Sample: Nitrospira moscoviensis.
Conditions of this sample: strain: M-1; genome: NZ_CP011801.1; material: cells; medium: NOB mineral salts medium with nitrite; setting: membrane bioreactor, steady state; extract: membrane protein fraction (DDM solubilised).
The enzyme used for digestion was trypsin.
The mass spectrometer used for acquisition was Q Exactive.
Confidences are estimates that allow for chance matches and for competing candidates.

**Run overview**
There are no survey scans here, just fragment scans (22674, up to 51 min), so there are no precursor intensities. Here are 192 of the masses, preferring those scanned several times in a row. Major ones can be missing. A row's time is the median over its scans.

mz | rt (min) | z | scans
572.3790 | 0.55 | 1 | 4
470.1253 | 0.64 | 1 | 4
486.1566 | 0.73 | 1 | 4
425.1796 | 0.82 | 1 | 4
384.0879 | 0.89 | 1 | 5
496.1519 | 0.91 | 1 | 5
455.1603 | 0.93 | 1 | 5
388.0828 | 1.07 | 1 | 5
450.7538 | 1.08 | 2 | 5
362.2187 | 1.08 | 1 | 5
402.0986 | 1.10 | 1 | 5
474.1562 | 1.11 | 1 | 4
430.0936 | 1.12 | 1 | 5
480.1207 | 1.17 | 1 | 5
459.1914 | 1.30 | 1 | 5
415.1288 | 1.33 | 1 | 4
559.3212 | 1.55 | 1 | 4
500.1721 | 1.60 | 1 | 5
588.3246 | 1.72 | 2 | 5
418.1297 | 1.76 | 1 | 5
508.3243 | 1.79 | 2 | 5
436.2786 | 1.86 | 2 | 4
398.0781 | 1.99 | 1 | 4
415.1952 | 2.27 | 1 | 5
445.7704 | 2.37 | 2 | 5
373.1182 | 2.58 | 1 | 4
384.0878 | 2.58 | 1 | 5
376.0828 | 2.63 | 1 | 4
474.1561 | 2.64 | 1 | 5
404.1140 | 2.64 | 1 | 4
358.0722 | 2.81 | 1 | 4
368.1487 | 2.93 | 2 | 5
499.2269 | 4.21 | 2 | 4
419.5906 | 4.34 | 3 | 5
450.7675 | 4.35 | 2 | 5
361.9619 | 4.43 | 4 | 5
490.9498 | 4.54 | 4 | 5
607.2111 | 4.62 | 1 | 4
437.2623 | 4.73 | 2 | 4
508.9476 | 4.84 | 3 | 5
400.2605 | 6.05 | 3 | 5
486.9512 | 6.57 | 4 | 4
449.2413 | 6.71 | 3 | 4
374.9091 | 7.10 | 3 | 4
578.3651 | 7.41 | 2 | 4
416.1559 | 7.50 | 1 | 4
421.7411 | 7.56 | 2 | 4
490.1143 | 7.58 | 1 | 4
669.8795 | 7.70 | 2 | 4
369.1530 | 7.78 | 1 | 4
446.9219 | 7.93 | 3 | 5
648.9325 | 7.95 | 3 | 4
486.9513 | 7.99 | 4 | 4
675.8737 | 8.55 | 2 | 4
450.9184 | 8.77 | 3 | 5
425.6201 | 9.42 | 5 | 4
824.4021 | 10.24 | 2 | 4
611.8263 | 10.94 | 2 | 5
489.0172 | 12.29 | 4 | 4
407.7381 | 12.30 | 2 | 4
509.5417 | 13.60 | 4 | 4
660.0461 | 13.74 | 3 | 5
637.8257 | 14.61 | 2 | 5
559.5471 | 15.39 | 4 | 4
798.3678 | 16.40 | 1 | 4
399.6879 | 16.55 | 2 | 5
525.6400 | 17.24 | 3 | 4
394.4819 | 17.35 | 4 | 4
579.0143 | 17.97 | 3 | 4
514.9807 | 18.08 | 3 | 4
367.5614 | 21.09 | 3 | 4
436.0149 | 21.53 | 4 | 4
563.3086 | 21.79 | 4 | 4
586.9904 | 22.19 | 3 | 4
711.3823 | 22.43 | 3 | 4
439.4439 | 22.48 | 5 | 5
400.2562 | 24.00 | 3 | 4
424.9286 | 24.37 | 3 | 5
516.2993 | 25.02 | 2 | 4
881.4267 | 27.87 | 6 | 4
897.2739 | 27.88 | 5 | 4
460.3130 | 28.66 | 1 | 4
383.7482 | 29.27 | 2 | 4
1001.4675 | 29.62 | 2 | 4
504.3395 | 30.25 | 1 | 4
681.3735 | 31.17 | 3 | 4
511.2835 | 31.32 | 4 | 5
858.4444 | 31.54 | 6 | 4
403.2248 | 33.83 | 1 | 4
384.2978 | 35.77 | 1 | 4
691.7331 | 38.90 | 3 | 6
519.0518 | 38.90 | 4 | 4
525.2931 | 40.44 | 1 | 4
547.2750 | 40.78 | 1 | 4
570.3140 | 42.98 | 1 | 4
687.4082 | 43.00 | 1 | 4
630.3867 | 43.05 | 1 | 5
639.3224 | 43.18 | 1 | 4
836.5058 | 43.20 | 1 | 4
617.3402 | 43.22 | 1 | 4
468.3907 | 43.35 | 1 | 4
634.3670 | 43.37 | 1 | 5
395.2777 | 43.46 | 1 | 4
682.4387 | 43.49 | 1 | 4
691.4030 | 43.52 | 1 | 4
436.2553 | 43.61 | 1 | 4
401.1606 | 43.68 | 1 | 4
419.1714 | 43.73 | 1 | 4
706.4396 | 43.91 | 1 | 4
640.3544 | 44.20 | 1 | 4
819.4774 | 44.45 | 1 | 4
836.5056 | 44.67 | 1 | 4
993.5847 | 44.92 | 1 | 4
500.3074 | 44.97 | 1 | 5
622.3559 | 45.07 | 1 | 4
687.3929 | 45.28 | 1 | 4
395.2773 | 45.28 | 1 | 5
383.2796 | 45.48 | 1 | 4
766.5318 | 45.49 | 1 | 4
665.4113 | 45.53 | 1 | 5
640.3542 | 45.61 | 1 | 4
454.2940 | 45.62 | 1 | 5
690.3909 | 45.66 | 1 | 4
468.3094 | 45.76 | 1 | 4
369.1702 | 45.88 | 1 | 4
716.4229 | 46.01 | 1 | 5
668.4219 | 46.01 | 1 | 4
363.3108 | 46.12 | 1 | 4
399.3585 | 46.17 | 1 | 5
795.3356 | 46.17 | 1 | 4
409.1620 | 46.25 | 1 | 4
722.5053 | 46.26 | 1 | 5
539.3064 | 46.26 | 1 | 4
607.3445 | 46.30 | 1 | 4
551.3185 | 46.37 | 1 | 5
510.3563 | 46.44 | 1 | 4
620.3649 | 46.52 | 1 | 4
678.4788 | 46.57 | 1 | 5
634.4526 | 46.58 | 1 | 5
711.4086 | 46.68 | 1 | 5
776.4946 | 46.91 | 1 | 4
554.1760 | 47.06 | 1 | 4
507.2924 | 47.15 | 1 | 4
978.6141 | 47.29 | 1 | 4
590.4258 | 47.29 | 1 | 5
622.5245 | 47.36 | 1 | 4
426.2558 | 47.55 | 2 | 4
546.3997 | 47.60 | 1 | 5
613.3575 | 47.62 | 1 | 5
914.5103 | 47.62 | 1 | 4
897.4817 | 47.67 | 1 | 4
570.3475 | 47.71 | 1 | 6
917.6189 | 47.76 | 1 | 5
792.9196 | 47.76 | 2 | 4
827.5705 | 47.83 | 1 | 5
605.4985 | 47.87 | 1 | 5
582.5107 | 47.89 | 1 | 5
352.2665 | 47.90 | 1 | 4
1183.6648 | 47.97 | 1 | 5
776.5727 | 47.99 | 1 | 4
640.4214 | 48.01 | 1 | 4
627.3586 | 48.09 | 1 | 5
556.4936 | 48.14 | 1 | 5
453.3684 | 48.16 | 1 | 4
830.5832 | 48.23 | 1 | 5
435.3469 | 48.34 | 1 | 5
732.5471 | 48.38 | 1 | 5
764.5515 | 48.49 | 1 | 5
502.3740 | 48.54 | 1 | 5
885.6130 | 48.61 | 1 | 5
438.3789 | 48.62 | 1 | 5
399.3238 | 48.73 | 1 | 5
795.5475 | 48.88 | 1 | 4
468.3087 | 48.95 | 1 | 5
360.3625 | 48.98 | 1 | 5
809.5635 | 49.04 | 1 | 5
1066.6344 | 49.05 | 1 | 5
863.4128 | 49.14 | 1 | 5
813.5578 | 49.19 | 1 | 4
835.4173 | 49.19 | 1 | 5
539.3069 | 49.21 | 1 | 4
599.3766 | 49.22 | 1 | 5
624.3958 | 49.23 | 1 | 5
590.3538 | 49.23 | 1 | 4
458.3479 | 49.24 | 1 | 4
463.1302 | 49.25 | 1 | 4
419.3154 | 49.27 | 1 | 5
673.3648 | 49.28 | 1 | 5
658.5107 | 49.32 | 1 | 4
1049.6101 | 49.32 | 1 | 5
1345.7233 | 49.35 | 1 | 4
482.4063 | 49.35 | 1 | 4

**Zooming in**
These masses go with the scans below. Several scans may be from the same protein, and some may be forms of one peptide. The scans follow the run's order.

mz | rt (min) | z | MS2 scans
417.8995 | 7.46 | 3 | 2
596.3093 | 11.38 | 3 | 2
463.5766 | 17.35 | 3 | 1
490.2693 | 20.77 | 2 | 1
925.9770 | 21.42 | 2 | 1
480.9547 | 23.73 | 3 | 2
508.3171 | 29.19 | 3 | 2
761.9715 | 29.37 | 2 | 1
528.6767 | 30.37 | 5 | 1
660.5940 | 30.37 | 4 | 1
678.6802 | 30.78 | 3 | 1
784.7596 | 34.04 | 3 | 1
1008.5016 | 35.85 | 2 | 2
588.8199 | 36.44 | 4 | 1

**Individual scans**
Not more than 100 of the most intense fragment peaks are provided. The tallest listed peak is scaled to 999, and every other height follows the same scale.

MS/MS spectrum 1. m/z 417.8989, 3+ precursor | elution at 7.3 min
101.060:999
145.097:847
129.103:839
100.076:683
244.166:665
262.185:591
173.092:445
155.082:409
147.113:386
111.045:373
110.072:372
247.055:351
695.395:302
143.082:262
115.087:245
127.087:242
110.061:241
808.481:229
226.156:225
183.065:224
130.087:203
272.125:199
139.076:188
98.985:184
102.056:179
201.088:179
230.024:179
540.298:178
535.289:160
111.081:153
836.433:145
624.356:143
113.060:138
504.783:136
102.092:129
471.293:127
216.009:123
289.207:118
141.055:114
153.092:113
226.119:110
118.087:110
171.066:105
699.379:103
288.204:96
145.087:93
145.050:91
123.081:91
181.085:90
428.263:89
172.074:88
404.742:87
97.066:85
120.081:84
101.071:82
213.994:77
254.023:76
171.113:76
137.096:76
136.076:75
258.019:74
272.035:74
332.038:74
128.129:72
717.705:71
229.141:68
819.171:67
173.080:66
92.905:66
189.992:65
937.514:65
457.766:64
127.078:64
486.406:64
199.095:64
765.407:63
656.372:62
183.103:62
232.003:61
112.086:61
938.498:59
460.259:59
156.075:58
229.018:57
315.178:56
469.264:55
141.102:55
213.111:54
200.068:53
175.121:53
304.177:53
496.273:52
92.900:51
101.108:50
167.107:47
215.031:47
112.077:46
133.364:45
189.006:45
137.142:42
Top hit: ATAAELASRHPK, 99%
What each peak is: 101.108: immonium K; 102.056: immonium E; 110.072: immonium H; 112.086: immonium R-NH3; 129.103: y1-H2O; 130.087: y1-NH3; 145.097: a2; 147.113: y1; 155.082: b2-H2O; 173.092: b2; 226.119: b3-H2O; 226.156: y2-H2O; 244.166: y2; 272.125: internal AAE; 315.178: internal ASR; 404.742: y7++; 428.263: internal LASR; 460.259: y8-H2O++; 469.264: y8++; 496.273: y9-NH3++; 504.783: y9++; 540.298: y10++; 624.356: y5; 695.395: y6; 808.481: y7; 937.514: y8

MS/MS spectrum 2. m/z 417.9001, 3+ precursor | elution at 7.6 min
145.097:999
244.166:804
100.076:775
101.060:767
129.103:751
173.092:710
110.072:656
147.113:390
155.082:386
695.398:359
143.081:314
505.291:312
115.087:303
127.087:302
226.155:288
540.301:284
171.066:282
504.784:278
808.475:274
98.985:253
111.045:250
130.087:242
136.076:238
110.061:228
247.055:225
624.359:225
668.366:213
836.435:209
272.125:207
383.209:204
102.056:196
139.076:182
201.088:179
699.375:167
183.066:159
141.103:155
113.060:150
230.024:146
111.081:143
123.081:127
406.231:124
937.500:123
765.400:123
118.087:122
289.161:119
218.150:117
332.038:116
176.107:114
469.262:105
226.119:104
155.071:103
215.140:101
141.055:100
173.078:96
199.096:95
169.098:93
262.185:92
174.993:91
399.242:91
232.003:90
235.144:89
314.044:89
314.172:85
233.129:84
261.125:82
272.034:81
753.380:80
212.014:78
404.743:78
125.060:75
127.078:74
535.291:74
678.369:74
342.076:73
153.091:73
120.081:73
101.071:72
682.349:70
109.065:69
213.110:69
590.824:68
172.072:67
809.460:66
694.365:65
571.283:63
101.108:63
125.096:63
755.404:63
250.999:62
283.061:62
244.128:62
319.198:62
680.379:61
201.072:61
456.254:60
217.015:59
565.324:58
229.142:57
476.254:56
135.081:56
Same precursor as scan 1 and at about the same time. The peaks in common include that scan's y2, y5, y6, y7, y7++, y8++, y9++ and y10++.
Top hit: ATAAELASRHPK, 99%
What each peak is: 101.108: immonium K; 102.056: immonium E; 110.072: immonium H; 129.103: y1-H2O; 130.087: y1-NH3; 145.097: a2; 147.113: y1; 155.082: b2-H2O; 173.092: b2; 226.119: b3-H2O; 226.155: y2-H2O; 244.128: b3; 244.166: y2; 272.125: internal AAE; 314.172: internal AEL; 404.743: y7++; 469.262: y8++; 504.784: y9++; 540.301: y10++; 590.824: y11++; 624.359: y5; 678.369: y6-NH3; 695.398: y6; 808.475: y7

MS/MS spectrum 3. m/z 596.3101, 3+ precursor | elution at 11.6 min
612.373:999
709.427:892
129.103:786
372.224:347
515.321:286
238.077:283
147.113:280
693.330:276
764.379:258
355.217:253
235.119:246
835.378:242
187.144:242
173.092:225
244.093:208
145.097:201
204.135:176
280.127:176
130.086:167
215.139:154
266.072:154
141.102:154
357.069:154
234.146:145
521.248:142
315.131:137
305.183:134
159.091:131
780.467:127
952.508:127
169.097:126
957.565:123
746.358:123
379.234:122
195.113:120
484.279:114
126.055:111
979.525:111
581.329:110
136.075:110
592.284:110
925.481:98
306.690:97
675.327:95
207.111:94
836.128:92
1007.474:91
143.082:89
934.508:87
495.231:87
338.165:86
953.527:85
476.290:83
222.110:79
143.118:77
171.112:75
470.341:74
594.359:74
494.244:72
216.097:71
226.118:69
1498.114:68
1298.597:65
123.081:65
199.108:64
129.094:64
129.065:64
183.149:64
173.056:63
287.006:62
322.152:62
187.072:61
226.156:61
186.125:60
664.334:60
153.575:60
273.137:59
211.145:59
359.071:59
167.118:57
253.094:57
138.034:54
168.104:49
Top hit: ATPHSAQAAGDAPPPIASK, 99%
What each peak is: 129.065: internal AG; 129.103: y1-H2O; 130.086: y1-NH3; 141.102: internal AP-CO; 143.082: internal AA; 145.097: a2; 147.113: y1; 167.118: internal PP-CO; 169.097: internal AP; 171.112: internal TP-CO; 173.056: internal GD; 173.092: b2; 183.149: internal PI-CO; 187.072: internal DA; 195.113: internal PP; 199.108: internal TP; 211.145: internal PI; 234.146: y2; 235.119: internal PH; 244.093: internal AGD; 305.183: y3; 306.690: y6++; 315.131: internal AAGD; 322.152: internal PHS; 338.165: b7-H2O++; 355.217: y7++; 379.234: internal PPIA; 476.290: internal PPPIA; 495.231: b11-H2O++; 515.321: y5; 521.248: internal PHSAQ; 592.284: internal PHSAQA; 594.359: y6-H2O; 612.373: y6; 675.327: b7-H2O; 693.330: b7; 709.427: y7; 746.358: b8-H2O; 764.379: b8; 780.467: y8; 934.508: y10-H2O; 952.508: y10

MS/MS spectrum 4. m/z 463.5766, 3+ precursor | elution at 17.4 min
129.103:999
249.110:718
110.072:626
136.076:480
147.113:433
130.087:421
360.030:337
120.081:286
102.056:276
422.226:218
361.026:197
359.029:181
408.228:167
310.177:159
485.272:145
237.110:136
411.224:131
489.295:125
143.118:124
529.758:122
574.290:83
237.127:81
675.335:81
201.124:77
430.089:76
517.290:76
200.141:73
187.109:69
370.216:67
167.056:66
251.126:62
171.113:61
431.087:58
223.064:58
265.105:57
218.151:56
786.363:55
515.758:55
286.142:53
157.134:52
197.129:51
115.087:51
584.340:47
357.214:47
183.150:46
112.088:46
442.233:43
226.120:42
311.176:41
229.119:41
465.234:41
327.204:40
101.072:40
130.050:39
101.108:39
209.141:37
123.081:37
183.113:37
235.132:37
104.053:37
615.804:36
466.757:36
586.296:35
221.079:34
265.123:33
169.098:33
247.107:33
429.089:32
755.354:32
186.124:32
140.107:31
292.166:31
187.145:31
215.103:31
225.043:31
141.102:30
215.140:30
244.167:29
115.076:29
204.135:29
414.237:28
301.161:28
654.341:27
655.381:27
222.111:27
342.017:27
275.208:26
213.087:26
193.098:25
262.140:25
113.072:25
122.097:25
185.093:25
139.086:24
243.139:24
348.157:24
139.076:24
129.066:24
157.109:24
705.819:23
Top hit: AKGLDVETYTYK at M+1, 99%
What each peak is: 101.108: immonium K; 102.056: immonium E; 129.103: y1-H2O; 130.087: y1-NH3; 136.076: immonium Y; 147.113: y1; 183.113: b2-NH3; 200.141: b2; 243.139: b5++; 286.142: internal GLD; 292.166: y2-H2O; 310.177: y2; 411.224: y3; 414.237: internal KGLD; 485.272: b5; 574.290: y4; 584.340: b6; 675.335: y5; 786.363: y6-H2O

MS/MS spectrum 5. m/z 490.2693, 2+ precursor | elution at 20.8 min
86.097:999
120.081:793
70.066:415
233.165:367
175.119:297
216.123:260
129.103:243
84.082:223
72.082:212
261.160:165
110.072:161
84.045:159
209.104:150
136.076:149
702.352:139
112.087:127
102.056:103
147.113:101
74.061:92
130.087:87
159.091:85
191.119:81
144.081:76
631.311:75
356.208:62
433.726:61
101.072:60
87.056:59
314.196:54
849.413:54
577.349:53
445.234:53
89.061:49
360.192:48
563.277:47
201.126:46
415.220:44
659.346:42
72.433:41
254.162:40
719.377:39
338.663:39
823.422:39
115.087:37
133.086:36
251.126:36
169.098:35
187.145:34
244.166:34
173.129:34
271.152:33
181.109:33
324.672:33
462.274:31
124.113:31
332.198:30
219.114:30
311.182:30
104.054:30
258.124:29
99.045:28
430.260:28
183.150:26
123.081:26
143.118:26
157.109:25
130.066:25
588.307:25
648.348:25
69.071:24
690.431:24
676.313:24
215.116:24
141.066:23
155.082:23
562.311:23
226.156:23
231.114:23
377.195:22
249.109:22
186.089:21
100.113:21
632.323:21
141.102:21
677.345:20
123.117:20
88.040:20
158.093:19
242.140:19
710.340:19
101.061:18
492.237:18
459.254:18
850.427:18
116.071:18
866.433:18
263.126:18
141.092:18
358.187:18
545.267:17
Top hit: unassigned

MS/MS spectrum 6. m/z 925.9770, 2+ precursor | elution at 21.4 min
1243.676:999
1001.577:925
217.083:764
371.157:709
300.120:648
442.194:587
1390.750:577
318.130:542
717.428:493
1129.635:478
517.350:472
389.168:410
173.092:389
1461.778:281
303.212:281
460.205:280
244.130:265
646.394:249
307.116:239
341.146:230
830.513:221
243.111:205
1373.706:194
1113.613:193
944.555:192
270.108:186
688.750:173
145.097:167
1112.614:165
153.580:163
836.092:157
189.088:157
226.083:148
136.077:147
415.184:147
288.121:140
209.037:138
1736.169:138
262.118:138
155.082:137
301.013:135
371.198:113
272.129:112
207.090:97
Top hit: TDTAAFNQGNLAETLRK at M+1, 99%
What each peak is: 145.097: internal TA-CO; 155.082: internal TA-H2O; 173.092: internal TA; 189.088: a2; 217.083: b2; 243.111: internal NQ; 244.130: internal TAA; 262.118: internal FN; 270.108: internal DTA-H2O; 288.121: internal DTA; 300.120: b3-H2O; 303.212: y2; 318.130: b3; 371.157: b4-H2O; 389.168: b4; 442.194: b5-H2O; 460.205: b5; 517.350: y4; 646.394: y5; 717.428: y6; 830.513: y7; 944.555: y8; 1001.577: y9; 1112.614: y10-NH3; 1113.613: y10-NH3 isotope; 1129.635: y10; 1243.676: y11; 1390.750: y12; 1461.778: y13

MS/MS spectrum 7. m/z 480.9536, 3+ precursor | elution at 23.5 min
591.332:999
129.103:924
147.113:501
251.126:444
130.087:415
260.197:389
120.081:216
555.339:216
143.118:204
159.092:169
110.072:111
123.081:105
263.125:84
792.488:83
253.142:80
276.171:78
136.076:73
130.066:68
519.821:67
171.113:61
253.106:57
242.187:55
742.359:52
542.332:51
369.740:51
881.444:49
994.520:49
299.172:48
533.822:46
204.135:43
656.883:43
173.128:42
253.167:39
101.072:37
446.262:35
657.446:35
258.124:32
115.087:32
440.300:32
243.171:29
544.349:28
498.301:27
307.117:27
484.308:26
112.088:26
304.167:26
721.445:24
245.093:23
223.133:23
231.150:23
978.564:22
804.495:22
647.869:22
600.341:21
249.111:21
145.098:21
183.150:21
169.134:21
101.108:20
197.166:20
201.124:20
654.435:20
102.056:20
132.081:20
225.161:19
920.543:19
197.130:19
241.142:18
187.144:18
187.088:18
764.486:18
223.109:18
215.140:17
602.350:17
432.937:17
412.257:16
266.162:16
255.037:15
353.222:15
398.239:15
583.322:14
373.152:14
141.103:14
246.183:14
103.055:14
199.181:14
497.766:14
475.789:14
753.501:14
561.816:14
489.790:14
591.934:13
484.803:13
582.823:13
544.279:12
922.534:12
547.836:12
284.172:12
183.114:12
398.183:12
Top hit: GIIRAARAWADLK, 95%
What each peak is: 101.108: immonium K; 112.088: immonium R-NH3; 129.103: y1-H2O; 130.087: y1-NH3; 143.118: a2; 147.113: y1; 159.092: immonium W; 171.113: b2; 242.187: y2-H2O; 243.171: y2-NH3; 258.124: internal AW; 260.197: y2; 369.740: b7++; 373.152: internal WAD; 440.300: b4; 446.262: y4; 489.790: b9-NH3++; 498.301: b9++; 533.822: b10++; 582.823: b11-NH3++; 583.322: b11-NH3++ isotope; 591.332: b11++; 647.869: b12++; 721.445: b7-NH3; 792.488: b8-NH3; 978.564: b9-NH3

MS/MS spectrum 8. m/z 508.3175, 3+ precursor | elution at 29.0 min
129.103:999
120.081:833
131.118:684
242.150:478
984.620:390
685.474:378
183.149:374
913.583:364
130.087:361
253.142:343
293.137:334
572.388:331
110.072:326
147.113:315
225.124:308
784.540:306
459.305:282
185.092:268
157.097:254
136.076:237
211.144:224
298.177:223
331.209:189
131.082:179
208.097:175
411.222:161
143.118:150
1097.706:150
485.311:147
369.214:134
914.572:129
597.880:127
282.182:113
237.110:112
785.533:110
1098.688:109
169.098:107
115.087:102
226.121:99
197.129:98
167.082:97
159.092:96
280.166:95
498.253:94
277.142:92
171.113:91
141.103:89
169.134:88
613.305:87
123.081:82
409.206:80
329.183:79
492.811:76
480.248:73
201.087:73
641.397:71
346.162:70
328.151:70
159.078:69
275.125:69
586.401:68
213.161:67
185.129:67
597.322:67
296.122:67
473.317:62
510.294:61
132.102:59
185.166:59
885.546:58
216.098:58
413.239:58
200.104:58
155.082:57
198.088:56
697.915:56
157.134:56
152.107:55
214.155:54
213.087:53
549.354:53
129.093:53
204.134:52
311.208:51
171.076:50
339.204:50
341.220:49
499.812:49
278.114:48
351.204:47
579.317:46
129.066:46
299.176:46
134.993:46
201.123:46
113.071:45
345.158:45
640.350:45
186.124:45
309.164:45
Top hit: LQSPLAEVILKGRV, 99%
What each peak is: 214.155: a2; 225.124: b2-NH3; 242.150: b2; 280.166: internal SPL-H2O; 282.182: internal PLA; 298.177: internal SPL; 329.183: b3; 331.209: y3; 369.214: internal SPLA; 409.206: b4-NH3; 411.222: internal PLAE; 413.239: internal LAEV; 459.305: y4; 492.811: y9++; 510.294: internal PLAEV; 549.354: y10++; 572.388: y5; 597.880: y11++; 641.397: y12++; 685.474: y6; 784.540: y7; 913.583: y8; 984.620: y9; 1097.706: y10

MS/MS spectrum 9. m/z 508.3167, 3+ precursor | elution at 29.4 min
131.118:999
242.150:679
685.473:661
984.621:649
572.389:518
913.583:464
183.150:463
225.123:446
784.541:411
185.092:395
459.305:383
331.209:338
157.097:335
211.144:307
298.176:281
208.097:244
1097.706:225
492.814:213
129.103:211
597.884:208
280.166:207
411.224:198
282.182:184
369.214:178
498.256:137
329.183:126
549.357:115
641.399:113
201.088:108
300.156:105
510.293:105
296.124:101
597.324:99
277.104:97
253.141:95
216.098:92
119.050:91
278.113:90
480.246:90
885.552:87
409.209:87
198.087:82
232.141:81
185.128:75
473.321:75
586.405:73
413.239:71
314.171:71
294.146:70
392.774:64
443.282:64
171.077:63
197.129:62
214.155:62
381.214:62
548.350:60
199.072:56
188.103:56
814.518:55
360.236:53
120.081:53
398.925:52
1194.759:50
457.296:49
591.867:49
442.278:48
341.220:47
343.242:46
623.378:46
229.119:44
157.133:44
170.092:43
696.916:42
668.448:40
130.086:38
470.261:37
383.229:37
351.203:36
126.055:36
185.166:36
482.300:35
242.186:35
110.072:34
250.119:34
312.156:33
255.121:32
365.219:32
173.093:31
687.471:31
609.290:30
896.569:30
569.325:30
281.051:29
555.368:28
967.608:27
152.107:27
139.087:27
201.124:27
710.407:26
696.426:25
The same precursor as scan 8 and at about the same time. Recurring here: scan 8's y7, y8, y9, y9++, y10, y10++, y11++ and y12++.
Top hit: LQSPLAEVILKGRV, 99%
What each peak is: 157.097: internal SP-CO; 157.133: internal LA-CO; 173.093: internal AE-CO; 183.150: internal PL-CO; 185.092: internal SP; 185.128: internal LA; 188.103: internal QS-CO; 198.087: internal QS-H2O; 201.088: internal AE; 201.124: internal EV-CO; 211.144: internal PL; 214.155: a2; 216.098: internal QS; 225.123: b2-NH3; 229.119: internal EV; 242.150: b2; 242.186: internal LK; 280.166: internal SPL-H2O; 282.182: internal PLA; 298.176: internal SPL; 300.156: internal AEV; 312.156: b3-NH3; 314.171: internal LAE; 329.183: b3; 331.209: y3; 343.242: y6++; 369.214: internal SPLA; 392.774: y7++; 398.925: y11+++; 409.209: b4-NH3; 411.224: internal PLAE; 413.239: internal LAEV; 442.278: y4-NH3; 457.296: y8++; 459.305: y4; 492.814: y9++; 510.293: internal PLAEV; 549.357: y10++; 572.389: y5; 597.884: y11++; 623.378: internal PLAEVI; 641.399: y12++; 668.448: y6-NH3; 685.473: y6; 696.426: y13-H2O++; 696.916: y13-NH3++; 784.541: y7; 913.583: y8; 984.621: y9; 1097.706: y10; 1194.759: y11

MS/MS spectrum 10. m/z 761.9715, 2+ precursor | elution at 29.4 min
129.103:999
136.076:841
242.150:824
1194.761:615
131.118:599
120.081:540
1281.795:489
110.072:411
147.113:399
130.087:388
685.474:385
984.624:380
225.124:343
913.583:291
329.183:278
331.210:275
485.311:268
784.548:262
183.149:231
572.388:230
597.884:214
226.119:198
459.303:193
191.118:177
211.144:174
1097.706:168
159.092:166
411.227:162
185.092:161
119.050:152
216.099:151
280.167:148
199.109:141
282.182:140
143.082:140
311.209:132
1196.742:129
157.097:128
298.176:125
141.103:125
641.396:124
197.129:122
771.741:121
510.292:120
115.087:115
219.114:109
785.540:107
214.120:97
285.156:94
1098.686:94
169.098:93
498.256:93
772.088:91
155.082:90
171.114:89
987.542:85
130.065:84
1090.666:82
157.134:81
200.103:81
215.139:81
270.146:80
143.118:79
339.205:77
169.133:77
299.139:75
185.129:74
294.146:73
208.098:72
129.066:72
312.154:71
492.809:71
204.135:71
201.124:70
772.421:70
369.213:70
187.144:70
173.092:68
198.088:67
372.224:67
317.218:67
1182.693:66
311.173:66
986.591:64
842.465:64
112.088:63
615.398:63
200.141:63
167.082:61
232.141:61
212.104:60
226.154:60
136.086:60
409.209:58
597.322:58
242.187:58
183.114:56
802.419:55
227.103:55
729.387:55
Same neutral mass as scan 9, at another charge and at about the same time. The peaks in common include scan 9's y6, y7, y8, y9, y10, y11, y11++ and y12++.
Top hit: LQSPLAEVILKGRV, 99%
What each peak is: 112.088: immonium R-NH3; 225.124: b2-NH3; 242.150: b2; 280.167: internal SPL-H2O; 282.182: internal PLA; 298.176: internal SPL; 311.173: b3-H2O; 312.154: b3-NH3; 329.183: b3; 331.210: y3; 369.213: internal SPLA; 409.209: b4-NH3; 411.227: internal PLAE; 459.303: y4; 510.292: internal PLAEV; 572.388: y5; 597.884: y11++; 641.396: y12++; 685.474: y6; 784.548: y7; 913.583: y8; 984.624: y9; 1097.706: y10; 1194.761: y11; 1281.795: y12

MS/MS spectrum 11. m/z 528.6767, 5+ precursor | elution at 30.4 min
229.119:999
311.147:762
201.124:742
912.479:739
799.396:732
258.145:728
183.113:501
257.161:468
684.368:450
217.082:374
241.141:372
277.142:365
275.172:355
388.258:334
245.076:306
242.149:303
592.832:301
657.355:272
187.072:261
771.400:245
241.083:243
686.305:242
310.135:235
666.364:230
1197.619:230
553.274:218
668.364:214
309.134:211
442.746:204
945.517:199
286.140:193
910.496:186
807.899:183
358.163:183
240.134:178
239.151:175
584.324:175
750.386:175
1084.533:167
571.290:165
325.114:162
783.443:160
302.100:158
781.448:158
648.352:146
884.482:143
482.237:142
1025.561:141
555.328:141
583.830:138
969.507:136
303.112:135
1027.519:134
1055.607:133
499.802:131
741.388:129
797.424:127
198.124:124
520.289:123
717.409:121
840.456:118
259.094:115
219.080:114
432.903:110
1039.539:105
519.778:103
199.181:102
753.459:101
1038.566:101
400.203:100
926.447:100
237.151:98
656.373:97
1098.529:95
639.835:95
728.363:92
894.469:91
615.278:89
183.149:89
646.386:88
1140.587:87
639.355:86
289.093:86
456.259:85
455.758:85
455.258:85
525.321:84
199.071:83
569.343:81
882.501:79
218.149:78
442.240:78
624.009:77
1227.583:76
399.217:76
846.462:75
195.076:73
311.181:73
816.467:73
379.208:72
Top hit: LDEVDRAILDGEEEGFARVHIQK, 99%
What each peak is: 201.124: a2; 229.119: b2; 257.161: y2-H2O; 258.145: y2-NH3; 275.172: y2; 286.140: internal LDG; 302.100: internal DGE; 358.163: b3; 379.208: internal HIQ; 388.258: y3; 400.203: b7++; 442.240: internal VDRA; 456.259: internal DRAI; 499.802: y8++; 525.321: y4; 583.830: y10-H2O++; 584.324: y10-NH3++; 592.832: y10++; 648.352: y11-H2O++; 657.355: y11++; 728.363: b6; 741.388: y13-H2O++; 750.386: y13++; 771.400: a7; 799.396: b7; 807.899: y14++; 884.482: a8; 894.469: b8-H2O; 912.479: b8; 1025.561: b9; 1055.607: y9; 1140.587: b10; 1197.619: b11

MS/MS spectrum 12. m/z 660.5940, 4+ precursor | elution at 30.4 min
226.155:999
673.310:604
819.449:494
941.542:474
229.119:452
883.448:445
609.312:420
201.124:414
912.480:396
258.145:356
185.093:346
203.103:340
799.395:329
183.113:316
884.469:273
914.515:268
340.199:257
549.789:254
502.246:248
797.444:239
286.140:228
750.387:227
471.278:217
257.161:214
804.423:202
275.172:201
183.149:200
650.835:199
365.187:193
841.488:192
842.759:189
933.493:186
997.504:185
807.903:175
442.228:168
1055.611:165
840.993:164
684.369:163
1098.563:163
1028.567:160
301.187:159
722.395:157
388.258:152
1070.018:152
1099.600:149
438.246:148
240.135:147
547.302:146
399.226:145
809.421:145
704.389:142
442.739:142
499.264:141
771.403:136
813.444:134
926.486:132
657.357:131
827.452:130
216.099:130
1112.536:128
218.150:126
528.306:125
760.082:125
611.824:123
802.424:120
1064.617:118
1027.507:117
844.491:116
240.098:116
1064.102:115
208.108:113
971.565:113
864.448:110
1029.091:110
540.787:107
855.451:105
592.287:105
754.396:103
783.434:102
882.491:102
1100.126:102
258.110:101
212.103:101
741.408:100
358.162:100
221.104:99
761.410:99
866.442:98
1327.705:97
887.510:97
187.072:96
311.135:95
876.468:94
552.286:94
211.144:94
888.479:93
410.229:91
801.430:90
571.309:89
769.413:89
The same neutral mass as scan 11, in a different charge state and at about the same time. Shared peaks include that scan's b7, b8, y2, y3, y9, y11++, y13++ and y14++.
Top hit: LDEVDRAILDGEEEGFARVHIQK, 99%
What each peak is: 201.124: a2; 229.119: b2; 257.161: y2-H2O; 258.145: y2-NH3; 275.172: y2; 286.140: internal LDG; 358.162: b3; 388.258: y3; 399.226: internal ILDG; 528.306: y9++; 571.309: y20++++; 657.357: y11++; 750.387: y13++; 761.410: y20+++; 771.403: a7; 799.395: b7; 804.423: y21+++; 807.903: y14++; 842.759: y22+++; 864.448: y15++; 912.480: b8; 1055.611: y9

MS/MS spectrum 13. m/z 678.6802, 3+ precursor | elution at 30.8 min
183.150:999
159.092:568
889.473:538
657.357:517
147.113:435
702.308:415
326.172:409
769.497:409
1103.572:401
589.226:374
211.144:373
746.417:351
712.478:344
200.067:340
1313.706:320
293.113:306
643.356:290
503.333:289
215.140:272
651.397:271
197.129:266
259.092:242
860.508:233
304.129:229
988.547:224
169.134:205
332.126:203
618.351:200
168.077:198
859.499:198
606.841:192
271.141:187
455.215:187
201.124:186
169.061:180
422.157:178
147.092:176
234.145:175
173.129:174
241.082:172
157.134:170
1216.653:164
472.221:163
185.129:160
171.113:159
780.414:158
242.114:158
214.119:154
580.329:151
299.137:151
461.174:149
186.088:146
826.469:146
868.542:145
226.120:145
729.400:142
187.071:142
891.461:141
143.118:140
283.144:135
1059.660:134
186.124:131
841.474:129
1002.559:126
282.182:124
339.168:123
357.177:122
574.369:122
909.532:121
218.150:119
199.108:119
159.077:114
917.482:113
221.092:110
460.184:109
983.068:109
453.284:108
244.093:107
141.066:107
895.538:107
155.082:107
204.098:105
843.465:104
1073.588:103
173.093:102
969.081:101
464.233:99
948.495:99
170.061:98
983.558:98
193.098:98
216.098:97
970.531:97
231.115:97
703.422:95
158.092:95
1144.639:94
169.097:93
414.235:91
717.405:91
Top hit: QGYEELPLDELQDRLSK at M+1, 99%
What each peak is: 147.113: y1; 158.092: a2; 168.077: b2-H2O; 169.061: b2-NH3; 186.088: b2; 234.145: y2; 326.172: internal PLD; 332.126: b3-NH3; 357.177: internal LQD; 422.157: internal YEE; 455.215: internal PLDE; 460.184: b4-H2O; 503.333: y4; 589.226: b5-H2O; 657.357: y11++; 702.308: b6-H2O; 746.417: y6; 859.499: y7; 860.508: y7 isotope; 970.531: y8-H2O; 988.547: y8; 1103.572: y9; 1216.653: y10; 1313.706: y11

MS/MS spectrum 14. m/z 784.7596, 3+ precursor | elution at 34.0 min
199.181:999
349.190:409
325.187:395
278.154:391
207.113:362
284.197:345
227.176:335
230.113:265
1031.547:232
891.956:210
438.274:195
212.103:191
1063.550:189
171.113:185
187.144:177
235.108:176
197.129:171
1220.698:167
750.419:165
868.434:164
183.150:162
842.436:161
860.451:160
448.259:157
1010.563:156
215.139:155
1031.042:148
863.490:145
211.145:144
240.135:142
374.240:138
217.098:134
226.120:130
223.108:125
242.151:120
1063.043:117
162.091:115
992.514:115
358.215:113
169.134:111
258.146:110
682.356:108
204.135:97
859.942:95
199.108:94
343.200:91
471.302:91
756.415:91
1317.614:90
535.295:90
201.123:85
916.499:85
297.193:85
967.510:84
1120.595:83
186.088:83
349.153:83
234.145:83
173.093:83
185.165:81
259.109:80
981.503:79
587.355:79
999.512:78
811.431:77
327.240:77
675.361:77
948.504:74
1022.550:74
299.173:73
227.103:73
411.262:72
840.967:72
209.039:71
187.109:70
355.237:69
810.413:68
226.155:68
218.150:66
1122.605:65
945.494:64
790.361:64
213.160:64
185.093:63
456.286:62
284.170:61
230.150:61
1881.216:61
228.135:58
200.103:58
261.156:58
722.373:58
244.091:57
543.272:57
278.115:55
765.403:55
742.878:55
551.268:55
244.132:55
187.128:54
Top hit: ILGATIVAARAGEM[Oxidation]IGEFSVAMK at M+1, 99%
What each peak is: 199.181: a2; 212.103: internal GAT-H2O; 227.176: b2; 230.113: internal GAT; 240.135: internal SVA-H2O; 242.151: internal LGA; 258.146: internal SVA; 278.154: y2; 284.197: b3; 327.240: a4; 343.200: internal LGAT; 349.190: y3; 355.237: b4; 438.274: b5-H2O; 448.259: y4; 456.286: b5; 535.295: y5; 682.356: y6; 868.434: y8; 891.956: y17++; 948.504: y18++; 981.503: y9; 1031.042: y21-CH4SO++; 1031.547: y21-CH4SO++ isotope; 1063.043: y21++; 1063.550: y21++ isotope

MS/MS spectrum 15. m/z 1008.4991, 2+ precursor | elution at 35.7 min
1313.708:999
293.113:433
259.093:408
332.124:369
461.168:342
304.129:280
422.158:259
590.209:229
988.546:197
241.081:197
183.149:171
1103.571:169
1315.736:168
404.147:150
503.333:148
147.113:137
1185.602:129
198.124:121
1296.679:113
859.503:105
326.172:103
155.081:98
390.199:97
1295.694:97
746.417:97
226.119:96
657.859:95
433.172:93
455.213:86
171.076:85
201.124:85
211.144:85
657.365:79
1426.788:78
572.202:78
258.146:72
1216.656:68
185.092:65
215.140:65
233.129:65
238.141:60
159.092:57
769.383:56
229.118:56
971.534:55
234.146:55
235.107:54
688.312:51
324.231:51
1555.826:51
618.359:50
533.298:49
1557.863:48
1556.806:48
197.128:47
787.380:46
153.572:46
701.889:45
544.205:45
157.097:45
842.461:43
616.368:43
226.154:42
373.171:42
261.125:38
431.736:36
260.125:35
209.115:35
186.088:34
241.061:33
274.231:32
Top hit: [Gln->pyro-Glu]-QGYEELPLDELQDRLSK, 99%
What each peak is: 147.113: y1; 183.149: internal LP-CO; 201.124: internal LS; 211.144: internal LP; 229.118: internal LD; 234.146: y2; 241.081: internal EE-H2O; 259.093: internal EE; 293.113: internal YE; 304.129: a3; 324.231: internal LPL; 326.172: internal PLD; 332.124: b3; 404.147: internal YEE-H2O; 422.158: internal YEE; 433.172: a4; 455.213: internal PLDE; 461.168: b4; 503.333: y4; 572.202: b5-H2O; 590.209: b5; 618.359: y5; 657.365: y11++; 746.417: y6; 859.503: y7; 988.546: y8; 1103.571: y9; 1216.656: y10; 1295.694: y11-H2O; 1296.679: y11-NH3; 1313.708: y11; 1426.788: y12; 1555.826: y13

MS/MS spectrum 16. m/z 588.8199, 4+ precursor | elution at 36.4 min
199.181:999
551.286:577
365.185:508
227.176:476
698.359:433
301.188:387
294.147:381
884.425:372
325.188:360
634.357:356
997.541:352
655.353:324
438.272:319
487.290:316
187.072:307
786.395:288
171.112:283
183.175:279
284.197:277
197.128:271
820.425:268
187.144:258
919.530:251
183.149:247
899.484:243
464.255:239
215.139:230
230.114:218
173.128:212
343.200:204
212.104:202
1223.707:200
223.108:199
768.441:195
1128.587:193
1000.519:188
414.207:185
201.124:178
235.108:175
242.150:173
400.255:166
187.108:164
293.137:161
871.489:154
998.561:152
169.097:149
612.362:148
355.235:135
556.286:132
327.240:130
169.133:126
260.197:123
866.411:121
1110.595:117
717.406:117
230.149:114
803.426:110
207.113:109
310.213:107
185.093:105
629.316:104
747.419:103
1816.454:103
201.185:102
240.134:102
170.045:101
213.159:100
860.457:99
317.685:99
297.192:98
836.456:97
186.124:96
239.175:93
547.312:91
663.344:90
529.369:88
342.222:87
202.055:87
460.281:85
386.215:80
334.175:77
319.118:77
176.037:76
Top hit: ILGATIVAARAGEMIGEFSVAM[Oxidation]K at M+1, 99%
What each peak is: 199.181: a2; 212.104: internal GAT-H2O; 227.176: b2; 230.114: internal GAT; 230.149: y2-CH4SO; 242.150: internal LGA; 284.197: b3; 294.147: y2; 301.188: y3-CH4SO; 327.240: a4; 334.175: internal FSV; 343.200: internal LGAT; 355.235: b4; 365.185: y3; 400.255: y4-CH4SO; 414.207: y7++; 438.272: b5-H2O; 464.255: y4; 487.290: y5-CH4SO; 551.286: y5; 612.362: b13++; 634.357: y6-CH4SO; 698.359: y6; 820.425: y8-CH4SO; 866.411: y8-H2O; 884.425: y8; 1110.595: y22-H2O++; 1223.707: b13

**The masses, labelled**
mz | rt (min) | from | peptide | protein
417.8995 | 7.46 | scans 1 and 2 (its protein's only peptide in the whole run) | ATAAELASRHPK | kdsD (rests on one peptide)
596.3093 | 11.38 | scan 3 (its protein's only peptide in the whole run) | ATPHSAQAAGDAPPPIASK | cdsA (rests on one peptide)
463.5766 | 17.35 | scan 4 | AKGLDVETYTYK at M+1 | Putative Mercuric reductase (A0A0K2G917)
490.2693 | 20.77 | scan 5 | unlabelled | -
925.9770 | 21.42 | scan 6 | TDTAAFNQGNLAETLRK at M+1 | Uncharacterized protein (A0A0K2GF39)
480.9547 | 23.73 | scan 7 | GIIRAARAWADLK | Putative Mercuric reductase (A0A0K2G917)
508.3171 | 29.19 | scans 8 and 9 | LQSPLAEVILKGRV | Uncharacterized protein (A0A0K2GF39)
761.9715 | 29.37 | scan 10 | LQSPLAEVILKGRV | Uncharacterized protein (A0A0K2GF39)
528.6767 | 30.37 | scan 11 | LDEVDRAILDGEEEGFARVHIQK | Putative Mercuric reductase (A0A0K2G917)
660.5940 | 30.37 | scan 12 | LDEVDRAILDGEEEGFARVHIQK | Putative Mercuric reductase (A0A0K2G917)
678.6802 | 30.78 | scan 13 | QGYEELPLDELQDRLSK at M+1 | Uncharacterized protein (A0A0K2GF39)
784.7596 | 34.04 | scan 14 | ILGATIVAARAGEM[Oxidation]IGEFSVAMK at M+1 | Putative Mercuric reductase (A0A0K2G917)
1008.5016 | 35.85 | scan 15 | [Gln->pyro-Glu]-QGYEELPLDELQDRLSK | Uncharacterized protein (A0A0K2GF39)
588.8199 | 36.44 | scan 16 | ILGATIVAARAGEMIGEFSVAM[Oxidation]K at M+1 | Putative Mercuric reductase (A0A0K2G917)

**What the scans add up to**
- Scans 4, 7, 11, 12, 14 and 16: 4 peptides of Putative Mercuric reductase (NITMOv2_1011, A0A0K2G917). These scans cover residues 84-96, 405-439 and 444-466 of its 517 residues.
- Scans 6, 8, 9, 10, 13 and 15: 3 peptides of Uncharacterized protein (NITMOv2_3174, A0A0K2GF39). These scans cover residues 42-89 of its 89 residues.